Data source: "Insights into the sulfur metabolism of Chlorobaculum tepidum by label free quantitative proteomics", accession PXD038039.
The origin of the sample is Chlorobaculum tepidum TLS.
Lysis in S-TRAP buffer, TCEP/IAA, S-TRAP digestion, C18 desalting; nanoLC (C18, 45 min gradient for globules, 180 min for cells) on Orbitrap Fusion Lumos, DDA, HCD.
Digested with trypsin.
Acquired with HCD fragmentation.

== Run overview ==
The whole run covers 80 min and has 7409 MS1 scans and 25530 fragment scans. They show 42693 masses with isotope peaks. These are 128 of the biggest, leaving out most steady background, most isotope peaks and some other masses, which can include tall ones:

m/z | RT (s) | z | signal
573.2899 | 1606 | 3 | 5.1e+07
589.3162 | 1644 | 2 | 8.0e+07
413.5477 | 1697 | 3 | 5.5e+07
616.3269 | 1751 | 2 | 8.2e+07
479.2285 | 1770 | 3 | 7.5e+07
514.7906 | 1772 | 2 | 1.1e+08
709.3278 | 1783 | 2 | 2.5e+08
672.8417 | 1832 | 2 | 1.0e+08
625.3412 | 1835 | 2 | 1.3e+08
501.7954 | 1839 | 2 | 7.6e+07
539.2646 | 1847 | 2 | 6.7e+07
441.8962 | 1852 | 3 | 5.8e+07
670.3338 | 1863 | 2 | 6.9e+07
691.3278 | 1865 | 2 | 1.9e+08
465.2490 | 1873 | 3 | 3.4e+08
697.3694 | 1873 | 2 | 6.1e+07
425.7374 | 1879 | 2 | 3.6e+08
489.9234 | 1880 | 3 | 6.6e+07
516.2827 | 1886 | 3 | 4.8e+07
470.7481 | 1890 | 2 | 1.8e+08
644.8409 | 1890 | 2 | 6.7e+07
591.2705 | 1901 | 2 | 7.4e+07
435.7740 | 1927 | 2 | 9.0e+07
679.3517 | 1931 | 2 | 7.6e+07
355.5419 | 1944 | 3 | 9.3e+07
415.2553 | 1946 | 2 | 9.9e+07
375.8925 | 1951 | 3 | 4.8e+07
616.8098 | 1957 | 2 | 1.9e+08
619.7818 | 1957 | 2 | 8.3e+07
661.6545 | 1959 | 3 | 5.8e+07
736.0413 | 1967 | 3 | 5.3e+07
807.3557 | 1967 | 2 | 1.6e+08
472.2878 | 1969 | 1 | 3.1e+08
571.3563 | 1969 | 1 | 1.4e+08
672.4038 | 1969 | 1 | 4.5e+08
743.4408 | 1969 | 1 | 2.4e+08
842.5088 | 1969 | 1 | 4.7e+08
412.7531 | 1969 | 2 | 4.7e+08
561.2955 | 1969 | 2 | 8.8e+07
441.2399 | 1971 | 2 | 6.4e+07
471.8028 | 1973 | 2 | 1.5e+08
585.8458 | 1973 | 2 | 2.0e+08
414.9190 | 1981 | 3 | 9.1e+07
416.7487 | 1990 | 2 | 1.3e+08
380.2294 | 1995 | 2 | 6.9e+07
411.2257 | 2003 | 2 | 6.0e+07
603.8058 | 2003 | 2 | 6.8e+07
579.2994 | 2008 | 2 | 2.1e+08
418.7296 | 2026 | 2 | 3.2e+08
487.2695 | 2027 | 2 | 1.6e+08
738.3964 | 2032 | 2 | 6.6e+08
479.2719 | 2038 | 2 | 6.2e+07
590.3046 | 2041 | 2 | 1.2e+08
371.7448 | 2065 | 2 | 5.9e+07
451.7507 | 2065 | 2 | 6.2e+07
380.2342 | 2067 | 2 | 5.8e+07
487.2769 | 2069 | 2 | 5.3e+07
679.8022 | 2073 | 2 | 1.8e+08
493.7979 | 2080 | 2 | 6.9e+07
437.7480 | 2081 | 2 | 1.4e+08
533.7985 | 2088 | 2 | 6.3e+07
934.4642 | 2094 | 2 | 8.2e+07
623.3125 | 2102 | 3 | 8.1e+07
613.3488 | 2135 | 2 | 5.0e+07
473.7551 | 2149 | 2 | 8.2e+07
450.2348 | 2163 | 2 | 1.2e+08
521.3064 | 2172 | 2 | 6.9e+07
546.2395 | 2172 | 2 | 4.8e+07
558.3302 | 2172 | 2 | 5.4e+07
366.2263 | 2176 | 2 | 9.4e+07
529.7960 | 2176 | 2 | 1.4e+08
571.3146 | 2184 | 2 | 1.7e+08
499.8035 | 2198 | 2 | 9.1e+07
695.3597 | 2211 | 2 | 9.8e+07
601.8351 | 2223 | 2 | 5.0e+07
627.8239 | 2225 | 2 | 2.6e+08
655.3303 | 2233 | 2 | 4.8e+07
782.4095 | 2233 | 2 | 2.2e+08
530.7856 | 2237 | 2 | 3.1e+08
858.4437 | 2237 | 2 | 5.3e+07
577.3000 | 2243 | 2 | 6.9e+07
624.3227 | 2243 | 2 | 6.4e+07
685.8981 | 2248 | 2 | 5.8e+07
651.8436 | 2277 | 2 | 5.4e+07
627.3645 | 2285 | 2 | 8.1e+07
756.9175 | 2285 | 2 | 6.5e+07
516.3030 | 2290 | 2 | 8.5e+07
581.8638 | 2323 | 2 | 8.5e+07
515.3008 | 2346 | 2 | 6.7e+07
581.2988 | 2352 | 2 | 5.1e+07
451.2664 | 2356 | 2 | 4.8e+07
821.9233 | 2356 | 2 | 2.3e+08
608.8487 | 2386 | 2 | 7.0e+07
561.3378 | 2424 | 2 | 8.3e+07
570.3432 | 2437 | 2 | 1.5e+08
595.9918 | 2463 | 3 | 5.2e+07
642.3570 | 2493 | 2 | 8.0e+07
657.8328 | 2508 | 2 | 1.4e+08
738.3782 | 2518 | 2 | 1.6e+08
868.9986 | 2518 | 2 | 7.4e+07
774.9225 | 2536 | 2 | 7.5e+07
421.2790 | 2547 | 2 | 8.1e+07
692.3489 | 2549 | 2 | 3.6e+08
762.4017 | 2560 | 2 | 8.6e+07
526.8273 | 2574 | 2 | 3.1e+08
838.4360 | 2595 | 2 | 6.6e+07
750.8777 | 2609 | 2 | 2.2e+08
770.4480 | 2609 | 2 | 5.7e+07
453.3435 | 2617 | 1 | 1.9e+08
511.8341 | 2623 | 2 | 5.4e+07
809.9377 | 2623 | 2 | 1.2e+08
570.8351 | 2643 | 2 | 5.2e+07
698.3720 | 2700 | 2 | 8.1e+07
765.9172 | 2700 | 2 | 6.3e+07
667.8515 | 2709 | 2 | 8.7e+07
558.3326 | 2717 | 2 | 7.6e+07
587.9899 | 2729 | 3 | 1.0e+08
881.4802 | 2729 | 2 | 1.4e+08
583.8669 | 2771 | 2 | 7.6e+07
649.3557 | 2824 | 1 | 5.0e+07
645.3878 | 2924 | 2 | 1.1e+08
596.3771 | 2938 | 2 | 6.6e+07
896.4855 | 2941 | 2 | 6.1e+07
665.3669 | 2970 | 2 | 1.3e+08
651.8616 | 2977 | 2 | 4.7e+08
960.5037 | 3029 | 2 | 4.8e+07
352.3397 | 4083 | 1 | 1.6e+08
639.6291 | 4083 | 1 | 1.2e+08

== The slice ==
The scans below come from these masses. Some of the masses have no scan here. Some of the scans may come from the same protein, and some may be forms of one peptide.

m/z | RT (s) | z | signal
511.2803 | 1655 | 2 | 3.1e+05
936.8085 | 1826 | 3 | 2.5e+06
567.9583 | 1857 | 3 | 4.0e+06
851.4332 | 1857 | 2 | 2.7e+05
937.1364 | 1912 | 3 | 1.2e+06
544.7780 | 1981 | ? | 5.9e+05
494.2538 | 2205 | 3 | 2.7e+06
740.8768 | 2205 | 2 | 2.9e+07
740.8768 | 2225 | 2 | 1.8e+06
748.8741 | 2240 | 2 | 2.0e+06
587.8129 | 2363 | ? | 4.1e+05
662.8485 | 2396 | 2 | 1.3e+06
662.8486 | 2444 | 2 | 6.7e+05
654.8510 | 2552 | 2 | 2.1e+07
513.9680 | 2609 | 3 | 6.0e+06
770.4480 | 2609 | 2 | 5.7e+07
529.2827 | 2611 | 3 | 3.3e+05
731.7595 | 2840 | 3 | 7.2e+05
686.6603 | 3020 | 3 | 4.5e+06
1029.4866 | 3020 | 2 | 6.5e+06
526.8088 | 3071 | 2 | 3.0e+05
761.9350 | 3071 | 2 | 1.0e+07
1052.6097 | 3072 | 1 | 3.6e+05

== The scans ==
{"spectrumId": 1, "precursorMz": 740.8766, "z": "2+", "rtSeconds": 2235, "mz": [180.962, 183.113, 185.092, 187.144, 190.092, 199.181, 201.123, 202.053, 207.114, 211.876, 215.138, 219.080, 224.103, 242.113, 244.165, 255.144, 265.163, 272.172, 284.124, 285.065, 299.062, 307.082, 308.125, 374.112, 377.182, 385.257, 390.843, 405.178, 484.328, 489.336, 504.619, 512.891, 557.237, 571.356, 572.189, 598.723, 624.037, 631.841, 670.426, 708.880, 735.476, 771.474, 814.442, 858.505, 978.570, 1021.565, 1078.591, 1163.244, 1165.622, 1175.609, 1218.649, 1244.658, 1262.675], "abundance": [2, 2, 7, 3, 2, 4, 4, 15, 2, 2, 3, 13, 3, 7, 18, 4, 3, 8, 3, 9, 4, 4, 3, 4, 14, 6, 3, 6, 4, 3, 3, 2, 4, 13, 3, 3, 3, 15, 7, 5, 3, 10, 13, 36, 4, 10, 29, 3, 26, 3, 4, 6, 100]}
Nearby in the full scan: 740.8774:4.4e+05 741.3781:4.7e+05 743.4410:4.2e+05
Fragment assignments:
m/z 272.172: y2
m/z 385.257: y3
m/z 484.328: y4
m/z 571.356: y5
m/z 670.426: y6
m/z 771.474: y7
m/z 858.505: y8
m/z 1021.565: y9
m/z 1078.591: y10
m/z 1165.622: y11
m/z 1262.675: y12
m/z 631.841: y12 2+
m/z 219.080: b2
m/z 255.144: y2-NH3
m/z 1244.658: y12-H2O
m/z 708.880: parent-CH4SO 2+
m/z 183.113: int(TV-H2O)
m/z 185.092: int(PS)
m/z 201.123: int(TV)
m/z 224.103: int(PSG-H2O)
m/z 242.113: int(PSG)
m/z 308.125: int(SGY)
m/z 405.178: int(PSGY)
Candidate peptides:
#1 AM[Oxidation]PSGYSTVSVLPR [near certain, 99%]

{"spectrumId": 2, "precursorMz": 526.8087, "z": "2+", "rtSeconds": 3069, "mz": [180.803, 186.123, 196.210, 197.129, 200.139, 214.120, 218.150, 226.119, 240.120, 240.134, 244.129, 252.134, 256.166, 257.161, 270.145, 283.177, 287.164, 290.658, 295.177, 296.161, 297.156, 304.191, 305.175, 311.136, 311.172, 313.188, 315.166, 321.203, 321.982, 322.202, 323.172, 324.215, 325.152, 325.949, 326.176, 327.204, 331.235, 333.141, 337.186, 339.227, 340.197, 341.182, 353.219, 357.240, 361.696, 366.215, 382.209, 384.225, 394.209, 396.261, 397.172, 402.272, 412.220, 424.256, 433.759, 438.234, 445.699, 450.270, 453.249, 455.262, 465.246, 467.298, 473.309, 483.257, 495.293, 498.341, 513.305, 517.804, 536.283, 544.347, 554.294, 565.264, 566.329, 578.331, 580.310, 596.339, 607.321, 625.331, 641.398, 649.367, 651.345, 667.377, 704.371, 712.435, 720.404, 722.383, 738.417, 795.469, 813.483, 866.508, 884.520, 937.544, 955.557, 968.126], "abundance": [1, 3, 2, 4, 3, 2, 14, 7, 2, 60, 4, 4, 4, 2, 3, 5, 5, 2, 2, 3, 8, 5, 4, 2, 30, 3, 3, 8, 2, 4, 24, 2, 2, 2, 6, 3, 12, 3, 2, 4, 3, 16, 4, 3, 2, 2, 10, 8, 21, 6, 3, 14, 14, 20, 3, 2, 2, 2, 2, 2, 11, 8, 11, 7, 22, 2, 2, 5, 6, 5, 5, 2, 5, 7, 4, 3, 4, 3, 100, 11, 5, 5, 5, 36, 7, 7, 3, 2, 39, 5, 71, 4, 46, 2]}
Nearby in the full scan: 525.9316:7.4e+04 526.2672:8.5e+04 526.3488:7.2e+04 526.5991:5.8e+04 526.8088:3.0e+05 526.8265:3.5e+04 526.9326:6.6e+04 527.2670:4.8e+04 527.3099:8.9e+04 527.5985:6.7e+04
Fragment assignments:
m/z 218.150: y2
m/z 331.235: y3
m/z 402.272: y4
m/z 473.309: y5
m/z 544.347: y6
m/z 641.398: y7
m/z 321.203: y7 2+
m/z 712.435: y8
m/z 813.483: y9
m/z 884.520: y10
m/z 955.557: y11
m/z 240.134: b3
m/z 341.182: b4
m/z 412.220: b5
m/z 580.310: b7
m/z 651.345: b8
m/z 722.383: b9
m/z 200.139: y2-H2O
m/z 795.469: y9-H2O
m/z 866.508: y10-H2O
m/z 433.759: y10-H2O 2+
m/z 937.544: y11-H2O
m/z 323.172: b4-H2O
m/z 394.209: b5-H2O
m/z 704.371: b9-H2O
m/z 313.188: a4
m/z 384.225: a5
m/z 517.804: parent-H2O 2+
m/z 214.120: int(AAA)
m/z 226.119: int(AAT-H2O)
m/z 244.129: int(AAT)
m/z 252.134: int(TAP-H2O)
m/z 256.166: int(AAL)
m/z 270.145: int(TAP)
m/z 311.172: int(APAA)
m/z 315.166: int(AATA)
m/z 327.204: int(AAAL)
m/z 424.256: int(PAAAL)
m/z 495.293: int(PAAALA)
Candidate peptides:
#1 PAATAPAAALAK [near certain, 99%]

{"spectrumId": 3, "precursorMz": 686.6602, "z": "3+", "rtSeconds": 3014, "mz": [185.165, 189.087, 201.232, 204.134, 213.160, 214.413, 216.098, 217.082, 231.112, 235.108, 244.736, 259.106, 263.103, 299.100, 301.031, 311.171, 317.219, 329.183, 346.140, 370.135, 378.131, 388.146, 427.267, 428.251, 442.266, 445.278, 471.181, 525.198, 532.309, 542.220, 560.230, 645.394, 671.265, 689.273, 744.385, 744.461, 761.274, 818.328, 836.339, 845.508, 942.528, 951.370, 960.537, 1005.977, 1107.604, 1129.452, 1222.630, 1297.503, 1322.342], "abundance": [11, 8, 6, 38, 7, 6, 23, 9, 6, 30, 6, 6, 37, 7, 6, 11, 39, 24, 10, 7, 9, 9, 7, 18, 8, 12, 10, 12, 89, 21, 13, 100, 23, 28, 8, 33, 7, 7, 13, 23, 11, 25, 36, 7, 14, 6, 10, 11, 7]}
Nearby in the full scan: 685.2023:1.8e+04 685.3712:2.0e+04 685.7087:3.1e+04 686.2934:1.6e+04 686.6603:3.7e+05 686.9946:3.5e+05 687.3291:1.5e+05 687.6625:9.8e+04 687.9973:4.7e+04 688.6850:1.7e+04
Fragment assignments:
m/z 204.134: y2
m/z 317.219: y3
m/z 445.278: y4
m/z 532.309: y5
m/z 645.394: y6
m/z 744.461: y7
m/z 845.508: y8
m/z 960.537: y9
m/z 1107.604: y10
m/z 1222.630: y11
m/z 560.230: b7
m/z 689.273: b8
m/z 836.339: b9
m/z 951.370: b10
m/z 427.267: y4-H2O
m/z 428.251: y4-NH3
m/z 942.528: y9-H2O
m/z 471.181: b6-H2O
m/z 542.220: b7-H2O
m/z 671.265: b8-H2O
m/z 818.328: b9-H2O
m/z 185.165: int(VI-CO)
m/z 189.087: int(DT-CO)
m/z 213.160: int(VI)
m/z 216.098: int(SQ)
m/z 217.082: int(DT)
m/z 235.108: int(FD-CO)
m/z 263.103: int(FD)
m/z 311.171: int(ISQ-H2O)
m/z 329.183: int(ISQ)
m/z 378.131: int(DFD)
m/z 442.266: int(ISQL)
m/z 525.198: int(FDFD)
Candidate peptides:
#1 TAGGSDAEFDFDTVISQLGK [near certain, 99%]

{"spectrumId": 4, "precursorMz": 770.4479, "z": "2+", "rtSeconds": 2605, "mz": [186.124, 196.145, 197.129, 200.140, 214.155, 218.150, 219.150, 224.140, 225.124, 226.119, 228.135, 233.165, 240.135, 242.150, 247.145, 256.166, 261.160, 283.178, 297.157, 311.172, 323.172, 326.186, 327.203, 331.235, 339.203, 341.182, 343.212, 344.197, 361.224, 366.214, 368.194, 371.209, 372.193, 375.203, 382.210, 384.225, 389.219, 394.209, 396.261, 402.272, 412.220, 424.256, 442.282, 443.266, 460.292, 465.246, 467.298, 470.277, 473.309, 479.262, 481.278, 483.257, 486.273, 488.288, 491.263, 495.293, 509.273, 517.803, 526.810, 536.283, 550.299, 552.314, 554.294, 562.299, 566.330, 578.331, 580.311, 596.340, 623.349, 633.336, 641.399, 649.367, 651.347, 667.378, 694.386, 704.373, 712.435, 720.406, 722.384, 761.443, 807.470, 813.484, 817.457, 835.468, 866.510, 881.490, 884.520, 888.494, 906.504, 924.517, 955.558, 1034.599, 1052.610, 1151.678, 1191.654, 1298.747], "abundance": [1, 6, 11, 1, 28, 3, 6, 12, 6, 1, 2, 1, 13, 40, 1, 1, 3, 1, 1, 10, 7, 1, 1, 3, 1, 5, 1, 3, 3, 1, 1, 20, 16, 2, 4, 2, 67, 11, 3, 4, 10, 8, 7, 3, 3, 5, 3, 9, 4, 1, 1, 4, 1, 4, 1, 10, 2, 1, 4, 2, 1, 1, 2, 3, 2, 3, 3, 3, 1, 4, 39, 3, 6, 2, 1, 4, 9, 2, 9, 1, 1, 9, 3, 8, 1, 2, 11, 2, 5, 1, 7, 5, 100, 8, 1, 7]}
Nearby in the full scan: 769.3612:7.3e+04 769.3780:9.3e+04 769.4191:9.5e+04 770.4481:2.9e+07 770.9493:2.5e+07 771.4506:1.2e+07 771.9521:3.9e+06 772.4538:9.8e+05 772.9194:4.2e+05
Against scan 2, the neutral mass is about 487.28 Da heavier. Shared peaks include that scan's y3, y4, y5, y7, y8, y9, y10 and y11.
Fragment assignments:
m/z 218.150: y2
m/z 331.235: y3
m/z 402.272: y4
m/z 473.309: y5
m/z 641.399: y7
m/z 712.435: y8
m/z 813.484: y9
m/z 884.520: y10
m/z 955.558: y11
m/z 1052.610: y12
m/z 526.810: y12 2+
m/z 1151.678: y13
m/z 1298.747: y14
m/z 242.150: b2
m/z 389.219: b3
m/z 488.288: b4
m/z 200.140: y2-H2O
m/z 866.510: y10-H2O
m/z 1034.599: y12-H2O
m/z 517.803: y12-H2O 2+
m/z 224.140: b2-H2O
m/z 225.124: b2-NH3
m/z 371.209: b3-H2O
m/z 372.193: b3-NH3
m/z 470.277: b4-H2O
m/z 881.490: b9-H2O
m/z 1191.654: b13-H2O
m/z 214.155: a2
m/z 361.224: a3
m/z 460.292: a4
m/z 761.443: parent-H2O 2+
m/z 197.129: int(VP)
m/z 219.150: int(FV-CO)
m/z 233.165: int(LF-CO)
m/z 240.135: int(PAA)
m/z 247.145: int(FV)
m/z 256.166: int(AAL)
m/z 261.160: int(LF)
m/z 311.172: int(APAA)
m/z 327.203: int(AAAL)
m/z 339.203: int(VPAA)
m/z 341.182: int(PAAT)
m/z 344.197: int(FVP)
m/z 412.220: int(PAATA)
m/z 424.256: int(PAAAL)
m/z 495.293: int(PAAALA)
m/z 509.273: int(PAATAP)
Candidate peptides:
#1 QLFVPAATAPAAALAK [near certain, 99%]

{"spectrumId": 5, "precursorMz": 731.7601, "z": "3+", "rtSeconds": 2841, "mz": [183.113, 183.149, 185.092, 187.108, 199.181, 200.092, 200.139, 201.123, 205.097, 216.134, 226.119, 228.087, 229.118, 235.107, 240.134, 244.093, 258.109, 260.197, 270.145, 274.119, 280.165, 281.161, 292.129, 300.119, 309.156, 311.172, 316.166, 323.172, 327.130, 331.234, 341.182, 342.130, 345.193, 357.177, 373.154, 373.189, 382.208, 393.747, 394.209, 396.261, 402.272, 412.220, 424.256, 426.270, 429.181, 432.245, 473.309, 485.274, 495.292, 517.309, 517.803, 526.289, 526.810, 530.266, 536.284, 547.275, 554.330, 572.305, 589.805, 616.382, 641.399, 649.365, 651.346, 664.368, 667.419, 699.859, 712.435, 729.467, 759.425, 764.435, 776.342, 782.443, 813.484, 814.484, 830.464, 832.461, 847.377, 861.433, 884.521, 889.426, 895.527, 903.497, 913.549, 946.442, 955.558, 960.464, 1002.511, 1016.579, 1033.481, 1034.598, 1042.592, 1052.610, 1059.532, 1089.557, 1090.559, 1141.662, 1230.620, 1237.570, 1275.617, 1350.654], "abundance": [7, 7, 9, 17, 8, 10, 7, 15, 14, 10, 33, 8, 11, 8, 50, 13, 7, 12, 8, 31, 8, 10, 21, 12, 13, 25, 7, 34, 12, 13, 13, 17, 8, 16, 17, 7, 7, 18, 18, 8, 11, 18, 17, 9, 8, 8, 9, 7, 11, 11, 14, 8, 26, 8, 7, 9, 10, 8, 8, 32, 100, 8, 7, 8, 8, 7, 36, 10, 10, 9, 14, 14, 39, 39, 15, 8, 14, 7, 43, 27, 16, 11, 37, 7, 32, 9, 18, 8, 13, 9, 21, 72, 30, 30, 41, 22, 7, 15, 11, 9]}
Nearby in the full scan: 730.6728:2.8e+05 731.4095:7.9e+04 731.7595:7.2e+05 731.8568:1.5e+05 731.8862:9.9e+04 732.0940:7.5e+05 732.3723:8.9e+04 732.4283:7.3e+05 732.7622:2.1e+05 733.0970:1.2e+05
Compared with scan 4, this peptide measures about 653.38 Da heavier. The peaks in common include scan 4's y5, y7, y8, y9, y10, y11, y12 and y12 2+. Shifted by that mass: scan 4's b2 to 895.527 (b8 here), b3 to 1042.592 (b9 here), b4 to 1141.662 (b10 here).
Fragment assignments:
m/z 331.234: y3
m/z 402.272: y4
m/z 473.309: y5
m/z 641.399: y7
m/z 712.435: y8
m/z 813.484: y9
m/z 884.521: y10
m/z 955.558: y11
m/z 1052.610: y12
m/z 526.810: y12 2+
m/z 229.118: b2
m/z 526.289: b5
m/z 782.443: b7
m/z 895.527: b8
m/z 1042.592: b9
m/z 1141.662: b10
m/z 200.139: y2-H2O
m/z 1034.598: y12-H2O
m/z 517.803: y12-H2O 2+
m/z 764.435: b7-H2O
m/z 201.123: a2
m/z 240.134: int(PAA)
m/z 270.145: int(TAP)
m/z 300.119: int(DPS)
m/z 311.172: int(APAA)
m/z 341.182: int(PAAT)
m/z 412.220: int(PAATA)
m/z 424.256: int(PAAAL)
m/z 426.270: int(PSIK)
m/z 495.292: int(PAAALA)
m/z 554.330: int(PSIKQ)
m/z 814.484: y9 M+1
Candidate peptides:
#1 LDPSIKQLFVPAATAPAAALAK [near certain, 99%]

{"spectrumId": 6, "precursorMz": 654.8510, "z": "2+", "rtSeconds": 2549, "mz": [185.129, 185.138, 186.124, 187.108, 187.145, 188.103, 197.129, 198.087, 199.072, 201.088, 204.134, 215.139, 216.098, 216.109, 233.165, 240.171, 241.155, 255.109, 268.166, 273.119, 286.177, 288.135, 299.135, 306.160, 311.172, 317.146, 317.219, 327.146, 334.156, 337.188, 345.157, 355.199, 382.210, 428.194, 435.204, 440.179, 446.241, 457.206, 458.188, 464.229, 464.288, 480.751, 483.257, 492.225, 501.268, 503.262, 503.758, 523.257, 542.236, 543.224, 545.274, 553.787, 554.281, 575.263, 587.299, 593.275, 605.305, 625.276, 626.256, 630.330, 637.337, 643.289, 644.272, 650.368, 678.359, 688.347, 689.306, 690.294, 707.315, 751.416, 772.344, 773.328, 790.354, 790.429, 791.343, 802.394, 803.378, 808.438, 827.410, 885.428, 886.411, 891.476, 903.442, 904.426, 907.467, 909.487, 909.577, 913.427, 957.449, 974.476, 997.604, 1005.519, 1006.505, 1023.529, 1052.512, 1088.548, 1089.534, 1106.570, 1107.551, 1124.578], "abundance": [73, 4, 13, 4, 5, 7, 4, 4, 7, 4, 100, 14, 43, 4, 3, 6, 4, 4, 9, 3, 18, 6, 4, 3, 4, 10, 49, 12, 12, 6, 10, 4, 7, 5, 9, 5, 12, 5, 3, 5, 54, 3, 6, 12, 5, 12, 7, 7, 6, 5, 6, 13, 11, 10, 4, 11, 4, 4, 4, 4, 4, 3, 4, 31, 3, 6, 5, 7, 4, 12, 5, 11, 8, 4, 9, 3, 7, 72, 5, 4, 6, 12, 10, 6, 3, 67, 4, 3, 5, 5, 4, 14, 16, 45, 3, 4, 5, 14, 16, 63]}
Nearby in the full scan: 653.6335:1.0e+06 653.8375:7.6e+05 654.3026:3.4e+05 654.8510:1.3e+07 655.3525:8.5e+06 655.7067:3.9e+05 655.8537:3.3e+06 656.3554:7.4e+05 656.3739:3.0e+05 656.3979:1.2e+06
Fragment assignments:
m/z 204.134: y2
m/z 317.219: y3
m/z 464.288: y4
m/z 650.368: y5
m/z 751.416: y6
m/z 808.438: y7
m/z 909.487: y8
m/z 1023.529: y9
m/z 1124.578: y10
m/z 185.129: b2
m/z 286.177: b3
m/z 501.268: b5
m/z 186.124: y2-H2O
m/z 187.108: y2-NH3
m/z 790.429: y7-H2O
m/z 891.476: y8-H2O
m/z 446.241: y8-H2O 2+
m/z 1005.519: y9-H2O
m/z 1006.505: y9-NH3
m/z 503.262: y9-H2O 2+
m/z 503.758: y9-NH3 2+
m/z 1106.570: y10-H2O
m/z 1107.551: y10-NH3
m/z 553.787: y10-H2O 2+
m/z 554.281: y10-NH3 2+
m/z 268.166: b3-H2O
m/z 382.210: b4-H2O
m/z 483.257: b5-H2O
m/z 827.410: b8-H2O
m/z 974.476: b9-H2O
m/z 1088.548: b10-NH3
m/z 187.145: int(LT-CO)
m/z 188.103: int(TN-CO)
m/z 197.129: int(LT-H2O)
m/z 198.087: int(TN-H2O)
m/z 215.139: int(LT)
m/z 216.098: int(TN)
m/z 255.109: int(NTG-H2O)
m/z 273.119: int(NTG)
m/z 288.135: int(TW)
m/z 299.135: int(TNT-H2O)
m/z 306.160: int(WF-CO)
m/z 317.146: int(TNT)
m/z 327.146: int(GTW-H2O)
m/z 334.156: int(WF)
m/z 345.157: int(GTW)
m/z 435.204: int(TWF)
m/z 492.225: int(GTWF)
Candidate peptides:
#1 ALTNTGTWFIGK [near certain, 99%]

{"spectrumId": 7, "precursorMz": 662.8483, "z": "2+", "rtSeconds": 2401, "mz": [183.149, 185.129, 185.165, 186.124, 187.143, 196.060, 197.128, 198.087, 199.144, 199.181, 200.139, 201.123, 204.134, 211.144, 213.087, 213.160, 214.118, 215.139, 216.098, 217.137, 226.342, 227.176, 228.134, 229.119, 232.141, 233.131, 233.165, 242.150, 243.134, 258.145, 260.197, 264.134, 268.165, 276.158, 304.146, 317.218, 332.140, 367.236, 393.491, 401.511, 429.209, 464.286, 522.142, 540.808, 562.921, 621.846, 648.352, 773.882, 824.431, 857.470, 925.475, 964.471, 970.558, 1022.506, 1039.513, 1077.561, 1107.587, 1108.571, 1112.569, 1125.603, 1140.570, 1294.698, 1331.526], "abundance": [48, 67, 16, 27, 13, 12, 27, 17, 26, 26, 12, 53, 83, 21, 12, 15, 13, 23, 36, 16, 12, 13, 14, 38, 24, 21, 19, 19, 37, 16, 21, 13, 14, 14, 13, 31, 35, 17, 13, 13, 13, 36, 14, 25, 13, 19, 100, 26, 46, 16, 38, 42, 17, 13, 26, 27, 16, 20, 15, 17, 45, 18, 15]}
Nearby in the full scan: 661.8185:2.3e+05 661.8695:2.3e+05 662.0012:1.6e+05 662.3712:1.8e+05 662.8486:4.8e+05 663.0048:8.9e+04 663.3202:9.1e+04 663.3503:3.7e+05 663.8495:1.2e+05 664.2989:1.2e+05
Relative to scan 6, this peptide measures about 15.99 Da heavier. The peaks in common include that scan's b2, y2, y3 and y4. Moved by the same mass: scan 6's y7 to 824.431, y8 to 925.475, y9 to 1039.513, y10 to 1140.570.
Fragment assignments:
m/z 204.134: y2
m/z 317.218: y3
m/z 464.286: y4
m/z 824.431: y7
m/z 925.475: y8
m/z 1039.513: y9
m/z 1140.570: y10
m/z 185.129: b2
m/z 186.124: y2-H2O
m/z 268.165: b3-H2O
Candidate peptides:
#1 ALTNTGTW[Oxidation]FIGK [likely, 70%]

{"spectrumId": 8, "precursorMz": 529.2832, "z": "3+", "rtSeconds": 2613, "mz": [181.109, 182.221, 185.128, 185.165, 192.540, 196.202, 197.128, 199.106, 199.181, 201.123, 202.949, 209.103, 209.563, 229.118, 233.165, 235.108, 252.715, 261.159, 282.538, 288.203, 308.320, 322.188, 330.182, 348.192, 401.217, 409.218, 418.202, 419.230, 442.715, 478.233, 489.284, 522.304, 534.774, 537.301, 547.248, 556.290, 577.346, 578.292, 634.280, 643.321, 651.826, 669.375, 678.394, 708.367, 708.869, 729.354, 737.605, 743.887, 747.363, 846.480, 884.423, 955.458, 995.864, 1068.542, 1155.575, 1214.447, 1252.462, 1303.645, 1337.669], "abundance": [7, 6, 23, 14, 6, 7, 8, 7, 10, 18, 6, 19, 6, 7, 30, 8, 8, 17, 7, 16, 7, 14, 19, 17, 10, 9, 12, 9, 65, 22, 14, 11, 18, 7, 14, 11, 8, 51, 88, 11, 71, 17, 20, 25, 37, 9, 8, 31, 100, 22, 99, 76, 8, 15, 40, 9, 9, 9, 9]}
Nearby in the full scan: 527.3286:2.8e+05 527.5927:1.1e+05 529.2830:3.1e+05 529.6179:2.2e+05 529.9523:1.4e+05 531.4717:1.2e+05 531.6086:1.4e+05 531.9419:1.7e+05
Fragment assignments:
m/z 418.202: y3
m/z 547.248: y4
m/z 634.280: y5
m/z 747.363: y6
m/z 884.423: y7
m/z 442.715: y7 2+
m/z 955.458: y8
m/z 478.233: y8 2+
m/z 1068.542: y9
m/z 534.774: y9 2+
m/z 1155.575: y10
m/z 578.292: y10 2+
m/z 651.826: y11 2+
m/z 708.367: y12 2+
m/z 743.887: y13 2+
m/z 729.354: y6-H2O
m/z 181.109: int(AH-CO)
m/z 185.128: int(AI)
m/z 201.123: int(SL)
m/z 209.103: int(AH)
m/z 233.165: int(IF-CO)
m/z 235.108: int(FS)
m/z 261.159: int(IF)
m/z 322.188: int(LAH)
m/z 330.182: int(IFS-H2O)
m/z 348.192: int(IFS)
m/z 409.218: int(SLAH)
m/z 419.230: int(AIFS)
m/z 708.869: y12 2+ M+1
Candidate peptides:
#1 VAIFSLAHLSENER [near certain, 99%]

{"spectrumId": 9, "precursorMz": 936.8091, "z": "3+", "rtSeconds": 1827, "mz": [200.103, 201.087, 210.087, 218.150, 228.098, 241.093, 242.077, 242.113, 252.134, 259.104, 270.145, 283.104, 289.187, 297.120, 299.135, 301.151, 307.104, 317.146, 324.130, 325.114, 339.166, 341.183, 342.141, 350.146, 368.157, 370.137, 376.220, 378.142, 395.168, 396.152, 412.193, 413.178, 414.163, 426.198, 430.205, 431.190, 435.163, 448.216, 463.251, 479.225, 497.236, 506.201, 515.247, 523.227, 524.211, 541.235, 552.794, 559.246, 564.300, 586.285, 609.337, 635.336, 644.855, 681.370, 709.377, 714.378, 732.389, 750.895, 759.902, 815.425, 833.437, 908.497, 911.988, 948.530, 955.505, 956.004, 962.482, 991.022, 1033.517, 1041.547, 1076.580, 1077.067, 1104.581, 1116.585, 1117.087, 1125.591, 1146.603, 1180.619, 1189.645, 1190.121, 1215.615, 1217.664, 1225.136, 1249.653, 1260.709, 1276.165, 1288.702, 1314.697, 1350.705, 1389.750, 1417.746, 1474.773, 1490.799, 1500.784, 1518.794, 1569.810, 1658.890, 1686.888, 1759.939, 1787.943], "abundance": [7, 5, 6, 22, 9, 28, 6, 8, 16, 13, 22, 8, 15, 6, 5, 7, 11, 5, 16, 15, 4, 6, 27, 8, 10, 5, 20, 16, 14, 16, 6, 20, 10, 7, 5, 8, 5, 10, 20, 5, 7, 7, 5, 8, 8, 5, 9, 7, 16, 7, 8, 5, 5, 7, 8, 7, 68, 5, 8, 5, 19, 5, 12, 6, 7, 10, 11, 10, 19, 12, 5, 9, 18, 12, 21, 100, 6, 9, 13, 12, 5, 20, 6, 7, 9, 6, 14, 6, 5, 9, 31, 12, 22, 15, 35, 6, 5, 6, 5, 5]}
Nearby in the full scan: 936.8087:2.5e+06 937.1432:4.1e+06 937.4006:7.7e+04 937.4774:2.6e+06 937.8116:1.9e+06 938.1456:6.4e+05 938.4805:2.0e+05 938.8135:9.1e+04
Fragment assignments:
m/z 218.150: y2
m/z 289.187: y3
m/z 376.220: y4
m/z 463.251: y5
m/z 564.300: y6
m/z 635.336: y7
m/z 732.389: y8
m/z 833.437: y9
m/z 962.482: y10
m/z 1033.517: y11
m/z 1146.603: y12
m/z 1314.697: y14
m/z 1569.810: y17
m/z 911.988: y19 2+
m/z 955.505: y20 2+
m/z 991.022: y21 2+
m/z 1041.547: y22 2+
m/z 1077.067: y23 2+
m/z 1125.591: y24 2+
m/z 1225.136: y26 2+
m/z 259.104: b3
m/z 431.190: b5
m/z 559.246: b6
m/z 714.378: y8-H2O
m/z 815.425: y9-H2O
m/z 1116.585: y24-H2O 2+
m/z 1117.087: y24-NH3 2+
m/z 1180.619: y25-H2O 2+
m/z 241.093: b3-H2O
m/z 242.077: b3-NH3
m/z 342.141: b4-H2O
m/z 413.178: b5-H2O
m/z 414.163: b5-NH3
m/z 541.235: b6-H2O
m/z 200.103: int(AQ)
m/z 201.087: int(AE)
m/z 252.134: int(PAT-H2O)
m/z 270.145: int(PAT)
m/z 301.151: int(TAQ)
m/z 317.146: int(GSTA)
m/z 341.183: int(PATA)
m/z 515.247: int(PATSSA)
m/z 956.004: y20 2+ M+1
Candidate peptides:
#1 NGSTAQPATASPRPASPAIAETPATSSAAK [near certain, 99%]

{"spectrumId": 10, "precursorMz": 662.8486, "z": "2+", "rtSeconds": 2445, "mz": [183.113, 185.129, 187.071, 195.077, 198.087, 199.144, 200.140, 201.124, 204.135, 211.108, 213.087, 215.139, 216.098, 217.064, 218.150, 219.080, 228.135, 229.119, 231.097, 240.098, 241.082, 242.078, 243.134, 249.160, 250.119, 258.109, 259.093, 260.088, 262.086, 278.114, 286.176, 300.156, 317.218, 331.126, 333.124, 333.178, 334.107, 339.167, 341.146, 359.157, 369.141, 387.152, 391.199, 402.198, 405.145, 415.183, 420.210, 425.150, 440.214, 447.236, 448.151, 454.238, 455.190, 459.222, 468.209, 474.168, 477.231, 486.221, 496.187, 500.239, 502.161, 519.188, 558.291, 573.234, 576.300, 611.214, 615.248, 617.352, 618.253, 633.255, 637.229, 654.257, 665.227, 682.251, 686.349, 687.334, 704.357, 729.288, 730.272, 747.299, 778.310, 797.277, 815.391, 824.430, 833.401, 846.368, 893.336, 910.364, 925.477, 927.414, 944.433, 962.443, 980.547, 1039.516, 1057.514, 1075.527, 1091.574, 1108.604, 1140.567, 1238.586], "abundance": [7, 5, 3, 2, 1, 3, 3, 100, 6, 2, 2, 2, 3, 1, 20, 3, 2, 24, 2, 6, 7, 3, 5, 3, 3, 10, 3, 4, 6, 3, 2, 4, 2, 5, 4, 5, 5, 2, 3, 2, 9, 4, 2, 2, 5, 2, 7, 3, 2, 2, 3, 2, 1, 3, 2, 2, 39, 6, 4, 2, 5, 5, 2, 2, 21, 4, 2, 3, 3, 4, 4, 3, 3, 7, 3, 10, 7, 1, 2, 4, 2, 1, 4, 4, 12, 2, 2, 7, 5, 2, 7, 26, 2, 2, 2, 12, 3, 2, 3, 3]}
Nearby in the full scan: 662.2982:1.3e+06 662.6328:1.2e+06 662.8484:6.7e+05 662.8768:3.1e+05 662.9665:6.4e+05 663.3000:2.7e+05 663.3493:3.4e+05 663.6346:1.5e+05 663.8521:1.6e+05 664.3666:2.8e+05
Fragment assignments:
m/z 204.135: y2
m/z 317.218: y3
m/z 824.430: y7
m/z 925.477: y8
m/z 1039.516: y9
m/z 1140.567: y10
m/z 185.129: b2
m/z 286.176: b3
m/z 558.291: b6
m/z 454.238: y8-H2O 2+
Candidate peptides:
#1 ALTNTGTW[Oxidation]FIGK [long shot, 35%]

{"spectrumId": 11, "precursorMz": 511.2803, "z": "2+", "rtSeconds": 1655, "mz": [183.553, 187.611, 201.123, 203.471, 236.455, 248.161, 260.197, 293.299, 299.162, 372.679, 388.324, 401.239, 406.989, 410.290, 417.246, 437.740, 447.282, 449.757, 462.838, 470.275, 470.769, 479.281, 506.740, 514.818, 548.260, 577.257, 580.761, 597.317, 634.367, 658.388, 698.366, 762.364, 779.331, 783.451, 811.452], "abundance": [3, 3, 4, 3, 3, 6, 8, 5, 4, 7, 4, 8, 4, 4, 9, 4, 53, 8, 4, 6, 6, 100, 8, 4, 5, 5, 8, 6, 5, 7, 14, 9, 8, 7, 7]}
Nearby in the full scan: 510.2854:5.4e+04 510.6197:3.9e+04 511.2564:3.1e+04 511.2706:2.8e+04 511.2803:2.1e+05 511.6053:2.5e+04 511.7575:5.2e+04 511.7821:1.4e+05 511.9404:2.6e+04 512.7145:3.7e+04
Fragment assignments: no assignments
Candidate peptides: no confident match

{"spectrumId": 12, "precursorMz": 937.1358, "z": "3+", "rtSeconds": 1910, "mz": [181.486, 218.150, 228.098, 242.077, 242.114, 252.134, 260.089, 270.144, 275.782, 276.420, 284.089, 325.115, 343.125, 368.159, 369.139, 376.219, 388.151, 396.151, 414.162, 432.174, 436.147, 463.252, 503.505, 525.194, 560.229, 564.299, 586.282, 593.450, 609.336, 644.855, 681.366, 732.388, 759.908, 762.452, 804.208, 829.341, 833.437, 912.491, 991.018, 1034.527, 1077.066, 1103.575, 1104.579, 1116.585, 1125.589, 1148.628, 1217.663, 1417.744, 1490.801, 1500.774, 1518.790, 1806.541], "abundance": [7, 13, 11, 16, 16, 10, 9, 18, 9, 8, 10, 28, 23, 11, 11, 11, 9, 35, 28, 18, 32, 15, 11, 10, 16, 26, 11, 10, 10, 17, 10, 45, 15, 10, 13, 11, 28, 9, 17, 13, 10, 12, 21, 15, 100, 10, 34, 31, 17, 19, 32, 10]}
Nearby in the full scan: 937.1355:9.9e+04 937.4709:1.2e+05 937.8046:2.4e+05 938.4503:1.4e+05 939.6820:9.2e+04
Against scan 9, this peptide measures about 0.98 Da heavier. Shared peaks include that scan's y4, y5, y6, y8, y9, y21 2+, y23 2+ and y24 2+. Moved by the same mass: that scan's b3 to 260.089, b5 to 432.174, b6 to 560.229.
Fragment assignments:
m/z 218.150: y2
m/z 376.219: y4
m/z 463.252: y5
m/z 564.299: y6
m/z 732.388: y8
m/z 833.437: y9
m/z 991.018: y21 2+
m/z 1077.066: y23 2+
m/z 1125.589: y24 2+
m/z 260.089: b3
m/z 432.174: b5
m/z 560.229: b6
m/z 1116.585: y24-H2O 2+
m/z 242.077: b3-H2O
m/z 343.125: b4-H2O
m/z 414.162: b5-H2O
m/z 252.134: int(PAT-H2O)
m/z 270.144: int(PAT)
Candidate peptides:
#1 N[Deamidated]GSTAQPATASPRPASPAIAETPATSSAAK [very likely, 90%]

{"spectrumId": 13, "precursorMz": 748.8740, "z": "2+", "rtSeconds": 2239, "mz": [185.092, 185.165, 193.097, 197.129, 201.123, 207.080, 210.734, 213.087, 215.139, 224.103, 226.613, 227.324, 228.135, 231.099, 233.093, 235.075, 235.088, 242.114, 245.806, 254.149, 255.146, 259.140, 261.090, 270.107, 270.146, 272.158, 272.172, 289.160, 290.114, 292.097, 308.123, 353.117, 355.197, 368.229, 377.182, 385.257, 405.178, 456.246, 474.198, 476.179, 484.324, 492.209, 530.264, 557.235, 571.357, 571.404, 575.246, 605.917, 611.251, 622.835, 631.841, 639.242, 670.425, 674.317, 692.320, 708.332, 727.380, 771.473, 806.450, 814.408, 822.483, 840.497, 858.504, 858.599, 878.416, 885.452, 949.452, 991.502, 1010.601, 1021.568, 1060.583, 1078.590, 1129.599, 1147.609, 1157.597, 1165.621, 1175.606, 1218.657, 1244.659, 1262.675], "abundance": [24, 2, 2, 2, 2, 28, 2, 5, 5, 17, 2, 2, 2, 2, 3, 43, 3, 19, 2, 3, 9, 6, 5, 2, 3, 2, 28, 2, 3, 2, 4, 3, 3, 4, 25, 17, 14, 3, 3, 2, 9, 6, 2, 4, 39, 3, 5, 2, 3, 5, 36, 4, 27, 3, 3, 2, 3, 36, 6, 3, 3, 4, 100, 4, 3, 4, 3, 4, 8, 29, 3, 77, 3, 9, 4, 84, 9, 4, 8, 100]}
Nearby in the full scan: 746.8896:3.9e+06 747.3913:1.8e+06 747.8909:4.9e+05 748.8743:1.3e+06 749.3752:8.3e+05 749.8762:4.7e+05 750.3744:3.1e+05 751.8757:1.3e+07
Against scan 1, the neutral mass is about 15.99 Da heavier. Recurring here: that scan's y6, y7, y8, y9, y10, y11, y12 and y12 2+. Shifted by that mass: that scan's b2 to 235.075.
Fragment assignments:
m/z 272.172: y2
m/z 385.257: y3
m/z 484.324: y4
m/z 571.357: y5
m/z 670.425: y6
m/z 771.473: y7
m/z 858.504: y8
m/z 1021.568: y9
m/z 1078.590: y10
m/z 1165.621: y11
m/z 1262.675: y12
m/z 631.841: y12 2+
m/z 235.075: b2
m/z 476.179: b5
m/z 639.242: b6
m/z 255.146: y2-NH3
m/z 368.229: y3-NH3
m/z 840.497: y8-H2O
m/z 1060.583: y10-H2O
m/z 1147.609: y11-H2O
m/z 1244.659: y12-H2O
m/z 622.835: y12-H2O 2+
m/z 207.080: a2
m/z 611.251: a6
m/z 185.092: int(PS)
m/z 201.123: int(TV)
m/z 224.103: int(PSG-H2O)
m/z 233.093: int(M[Dioxidation]P-CO)
m/z 242.114: int(PSG)
m/z 261.090: int(M[Dioxidation]P)
m/z 290.114: int(SGY-H2O)
m/z 308.123: int(SGY)
m/z 405.178: int(PSGY)
m/z 492.209: int(PSGYS)
Candidate peptides:
#1 AM[Dioxidation]PSGYSTVSVLPR [very likely, 90%]

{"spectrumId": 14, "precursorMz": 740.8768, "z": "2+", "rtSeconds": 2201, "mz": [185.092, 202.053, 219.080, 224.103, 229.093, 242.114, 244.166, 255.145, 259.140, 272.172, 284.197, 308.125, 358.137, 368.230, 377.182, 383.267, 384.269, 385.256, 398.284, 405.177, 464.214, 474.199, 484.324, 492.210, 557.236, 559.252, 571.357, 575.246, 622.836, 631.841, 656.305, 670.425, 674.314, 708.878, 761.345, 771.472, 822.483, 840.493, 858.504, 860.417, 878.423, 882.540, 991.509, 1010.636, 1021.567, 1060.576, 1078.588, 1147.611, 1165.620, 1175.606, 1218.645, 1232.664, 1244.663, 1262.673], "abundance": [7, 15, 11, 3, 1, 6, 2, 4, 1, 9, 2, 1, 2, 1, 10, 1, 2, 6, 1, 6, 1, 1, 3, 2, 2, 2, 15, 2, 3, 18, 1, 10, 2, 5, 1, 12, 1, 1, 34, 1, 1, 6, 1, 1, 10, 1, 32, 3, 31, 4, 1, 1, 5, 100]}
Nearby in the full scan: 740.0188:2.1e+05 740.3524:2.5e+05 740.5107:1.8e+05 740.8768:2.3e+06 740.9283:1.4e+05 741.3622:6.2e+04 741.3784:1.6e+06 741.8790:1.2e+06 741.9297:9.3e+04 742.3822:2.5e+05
Same precursor as scan 1. The peaks in common include that scan's y6, y7, y8, y9, y10, y11, y12 and y12 2+.
Fragment assignments:
m/z 272.172: y2
m/z 385.256: y3
m/z 484.324: y4
m/z 571.357: y5
m/z 670.425: y6
m/z 771.472: y7
m/z 858.504: y8
m/z 1021.567: y9
m/z 1078.588: y10
m/z 1165.620: y11
m/z 1262.673: y12
m/z 631.841: y12 2+
m/z 219.080: b2
m/z 255.145: y2-NH3
m/z 368.230: y3-NH3
m/z 840.493: y8-H2O
m/z 1060.576: y10-H2O
m/z 1147.611: y11-H2O
m/z 1244.663: y12-H2O
m/z 622.836: y12-H2O 2+
m/z 559.252: b6-CH4SO
m/z 708.878: parent-CH4SO 2+
m/z 185.092: int(PS)
m/z 224.103: int(PSG-H2O)
m/z 242.114: int(PSG)
m/z 308.125: int(SGY)
m/z 405.177: int(PSGY)
m/z 492.210: int(PSGYS)
Candidate peptides:
#1 AM[Oxidation]PSGYSTVSVLPR [near certain, 99%]

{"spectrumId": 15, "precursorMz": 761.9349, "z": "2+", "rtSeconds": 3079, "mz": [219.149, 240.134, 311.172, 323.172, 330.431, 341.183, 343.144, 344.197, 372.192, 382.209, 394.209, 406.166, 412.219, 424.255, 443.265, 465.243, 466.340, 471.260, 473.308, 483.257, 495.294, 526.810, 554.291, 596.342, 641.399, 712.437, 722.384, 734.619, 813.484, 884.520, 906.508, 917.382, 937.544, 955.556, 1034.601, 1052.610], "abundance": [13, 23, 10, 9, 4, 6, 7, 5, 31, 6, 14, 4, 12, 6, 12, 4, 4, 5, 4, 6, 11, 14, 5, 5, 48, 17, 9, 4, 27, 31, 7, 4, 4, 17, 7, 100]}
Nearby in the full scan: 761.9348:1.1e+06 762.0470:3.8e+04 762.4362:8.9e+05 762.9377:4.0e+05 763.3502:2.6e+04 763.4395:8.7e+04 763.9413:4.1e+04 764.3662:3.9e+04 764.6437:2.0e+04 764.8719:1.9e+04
Compared with scan 4, the neutral mass is about 17.03 Da lighter. Shared peaks include that scan's y5, y7, y8, y9, y10, y11, y12 and y12 2+. Shifted by that mass: that scan's b3 to 372.192, b4 to 471.260.
Fragment assignments:
m/z 473.308: y5
m/z 641.399: y7
m/z 712.437: y8
m/z 813.484: y9
m/z 884.520: y10
m/z 955.556: y11
m/z 1052.610: y12
m/z 526.810: y12 2+
m/z 372.192: b3
m/z 471.260: b4
m/z 937.544: y11-H2O
m/z 1034.601: y12-H2O
m/z 344.197: a3
m/z 443.265: a4
m/z 240.134: int(PAA)
m/z 311.172: int(APAA)
m/z 341.183: int(PAAT)
m/z 412.219: int(PAATA)
m/z 424.255: int(PAAAL)
m/z 495.294: int(PAAALA)
Candidate peptides:
#1 [Gln->pyro-Glu]-QLFVPAATAPAAALAK [near certain, 99%]

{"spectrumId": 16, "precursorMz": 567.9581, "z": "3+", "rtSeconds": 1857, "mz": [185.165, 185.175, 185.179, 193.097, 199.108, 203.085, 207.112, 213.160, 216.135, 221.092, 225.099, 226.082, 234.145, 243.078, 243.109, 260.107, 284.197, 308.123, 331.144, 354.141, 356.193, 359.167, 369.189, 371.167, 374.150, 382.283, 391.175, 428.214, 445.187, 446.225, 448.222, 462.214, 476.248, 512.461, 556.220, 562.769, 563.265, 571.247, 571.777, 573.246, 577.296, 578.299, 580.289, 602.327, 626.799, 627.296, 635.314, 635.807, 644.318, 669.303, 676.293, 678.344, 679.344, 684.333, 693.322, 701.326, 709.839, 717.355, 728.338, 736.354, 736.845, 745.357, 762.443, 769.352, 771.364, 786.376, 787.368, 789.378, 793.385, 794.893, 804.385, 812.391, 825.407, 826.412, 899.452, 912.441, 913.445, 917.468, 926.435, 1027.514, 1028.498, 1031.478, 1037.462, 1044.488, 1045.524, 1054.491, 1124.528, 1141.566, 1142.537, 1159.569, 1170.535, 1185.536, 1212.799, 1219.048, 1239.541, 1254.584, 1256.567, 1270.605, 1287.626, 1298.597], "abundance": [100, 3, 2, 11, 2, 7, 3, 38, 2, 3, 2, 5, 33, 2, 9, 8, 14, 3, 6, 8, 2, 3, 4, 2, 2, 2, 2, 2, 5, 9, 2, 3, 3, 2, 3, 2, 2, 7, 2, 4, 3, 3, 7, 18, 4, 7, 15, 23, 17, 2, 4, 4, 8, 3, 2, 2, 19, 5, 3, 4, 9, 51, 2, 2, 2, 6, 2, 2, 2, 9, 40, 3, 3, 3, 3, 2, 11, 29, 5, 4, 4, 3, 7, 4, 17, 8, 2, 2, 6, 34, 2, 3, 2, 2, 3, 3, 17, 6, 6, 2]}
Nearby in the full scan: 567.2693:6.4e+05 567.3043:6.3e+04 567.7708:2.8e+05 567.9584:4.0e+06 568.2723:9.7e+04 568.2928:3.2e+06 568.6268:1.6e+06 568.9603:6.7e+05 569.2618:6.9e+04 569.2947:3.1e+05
Fragment assignments:
m/z 234.145: y2
m/z 446.225: y4
m/z 602.327: y5
m/z 717.355: y6
m/z 804.385: y7
m/z 917.468: y8
m/z 1045.524: y9
m/z 1159.569: y10
m/z 580.289: y10 2+
m/z 1287.626: y11
m/z 644.318: y11 2+
m/z 709.839: y12 2+
m/z 745.357: y13 2+
m/z 794.893: y14 2+
m/z 213.160: b2
m/z 284.197: b3
m/z 216.135: y2-H2O
m/z 428.214: y4-H2O
m/z 786.376: y7-H2O
m/z 899.452: y8-H2O
m/z 1027.514: y9-H2O
m/z 1028.498: y9-NH3
m/z 1141.566: y10-H2O
m/z 1142.537: y10-NH3
m/z 571.777: y10-NH3 2+
m/z 1270.605: y11-NH3
m/z 635.314: y11-H2O 2+
m/z 635.807: y11-NH3 2+
m/z 701.326: y12-NH3 2+
m/z 736.354: y13-H2O 2+
m/z 736.845: y13-NH3 2+
m/z 185.165: a2
m/z 203.085: int(AM)
m/z 243.109: int(QN)
m/z 260.107: int(MQ)
m/z 331.144: int(AMQ)
m/z 356.193: int(NQL)
m/z 359.167: int(SDR)
m/z 369.189: int(DRP)
m/z 371.167: int(QNQ)
m/z 374.150: int(MQN)
m/z 445.187: int(AMQN)
Candidate peptides:
#1 LVAMQNQLSDRPDSK [near certain, 99%]

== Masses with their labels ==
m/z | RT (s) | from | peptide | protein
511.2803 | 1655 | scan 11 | unlabelled | -
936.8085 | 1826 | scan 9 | NGSTAQPATASPRPASPAIAETPATSSAAK | Helicase HerA central domain-containing protein (Q8KDF6)
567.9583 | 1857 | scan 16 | LVAMQNQLSDRPDSK | Helicase HerA central domain-containing protein (Q8KDF6)
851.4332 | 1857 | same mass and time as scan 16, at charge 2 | LVAMQNQLSDRPDSK | Helicase HerA central domain-containing protein (Q8KDF6)
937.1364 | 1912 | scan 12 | N[Deamidated]GSTAQPATASPRPASPAIAETPATSSAAK | Helicase HerA central domain-containing protein (Q8KDF6)
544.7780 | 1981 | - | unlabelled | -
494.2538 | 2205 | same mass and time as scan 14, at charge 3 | AM[Oxidation]PSGYSTVSVLPR | Helicase HerA central domain-containing protein (Q8KDF6)
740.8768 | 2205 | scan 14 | AM[Oxidation]PSGYSTVSVLPR | Helicase HerA central domain-containing protein (Q8KDF6)
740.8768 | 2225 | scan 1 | AM[Oxidation]PSGYSTVSVLPR | Helicase HerA central domain-containing protein (Q8KDF6)
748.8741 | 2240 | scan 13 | AM[Dioxidation]PSGYSTVSVLPR | Helicase HerA central domain-containing protein (Q8KDF6)
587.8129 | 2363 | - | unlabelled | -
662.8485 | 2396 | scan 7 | ALTNTGTW[Oxidation]FIGK (uncertain) | Helicase HerA central domain-containing protein (Q8KDF6), if the peptide is right
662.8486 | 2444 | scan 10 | ALTNTGTW[Oxidation]FIGK (only a guess) | Helicase HerA central domain-containing protein (Q8KDF6), if the peptide is right
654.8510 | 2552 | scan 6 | ALTNTGTWFIGK | Helicase HerA central domain-containing protein (Q8KDF6)
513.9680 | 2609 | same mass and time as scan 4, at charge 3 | QLFVPAATAPAAALAK | Helicase HerA central domain-containing protein (Q8KDF6)
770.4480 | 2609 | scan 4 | QLFVPAATAPAAALAK | Helicase HerA central domain-containing protein (Q8KDF6)
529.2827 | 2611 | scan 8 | VAIFSLAHLSENER | Helicase HerA central domain-containing protein (Q8KDF6)
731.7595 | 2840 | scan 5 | LDPSIKQLFVPAATAPAAALAK | Helicase HerA central domain-containing protein (Q8KDF6)
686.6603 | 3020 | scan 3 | TAGGSDAEFDFDTVISQLGK | Helicase HerA central domain-containing protein (Q8KDF6)
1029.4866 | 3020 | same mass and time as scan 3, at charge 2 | TAGGSDAEFDFDTVISQLGK | Helicase HerA central domain-containing protein (Q8KDF6)
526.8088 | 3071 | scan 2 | PAATAPAAALAK | Helicase HerA central domain-containing protein (Q8KDF6)
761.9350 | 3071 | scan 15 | [Gln->pyro-Glu]-QLFVPAATAPAAALAK | Helicase HerA central domain-containing protein (Q8KDF6)
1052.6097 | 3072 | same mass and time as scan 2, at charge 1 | PAATAPAAALAK | Helicase HerA central domain-containing protein (Q8KDF6)

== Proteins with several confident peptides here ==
- Scans 1, 2, 3, 4, 5, 6, 8, 9, 12, 13, 14, 15 and 16: 9 peptides of Helicase HerA central domain-containing protein (CT1094, Q8KDF6). These scans cover residues 290-303, 380-391, 411-430, 473-538 and 597-611 of its 847 residues. Scans 7 and 10 may belong here too.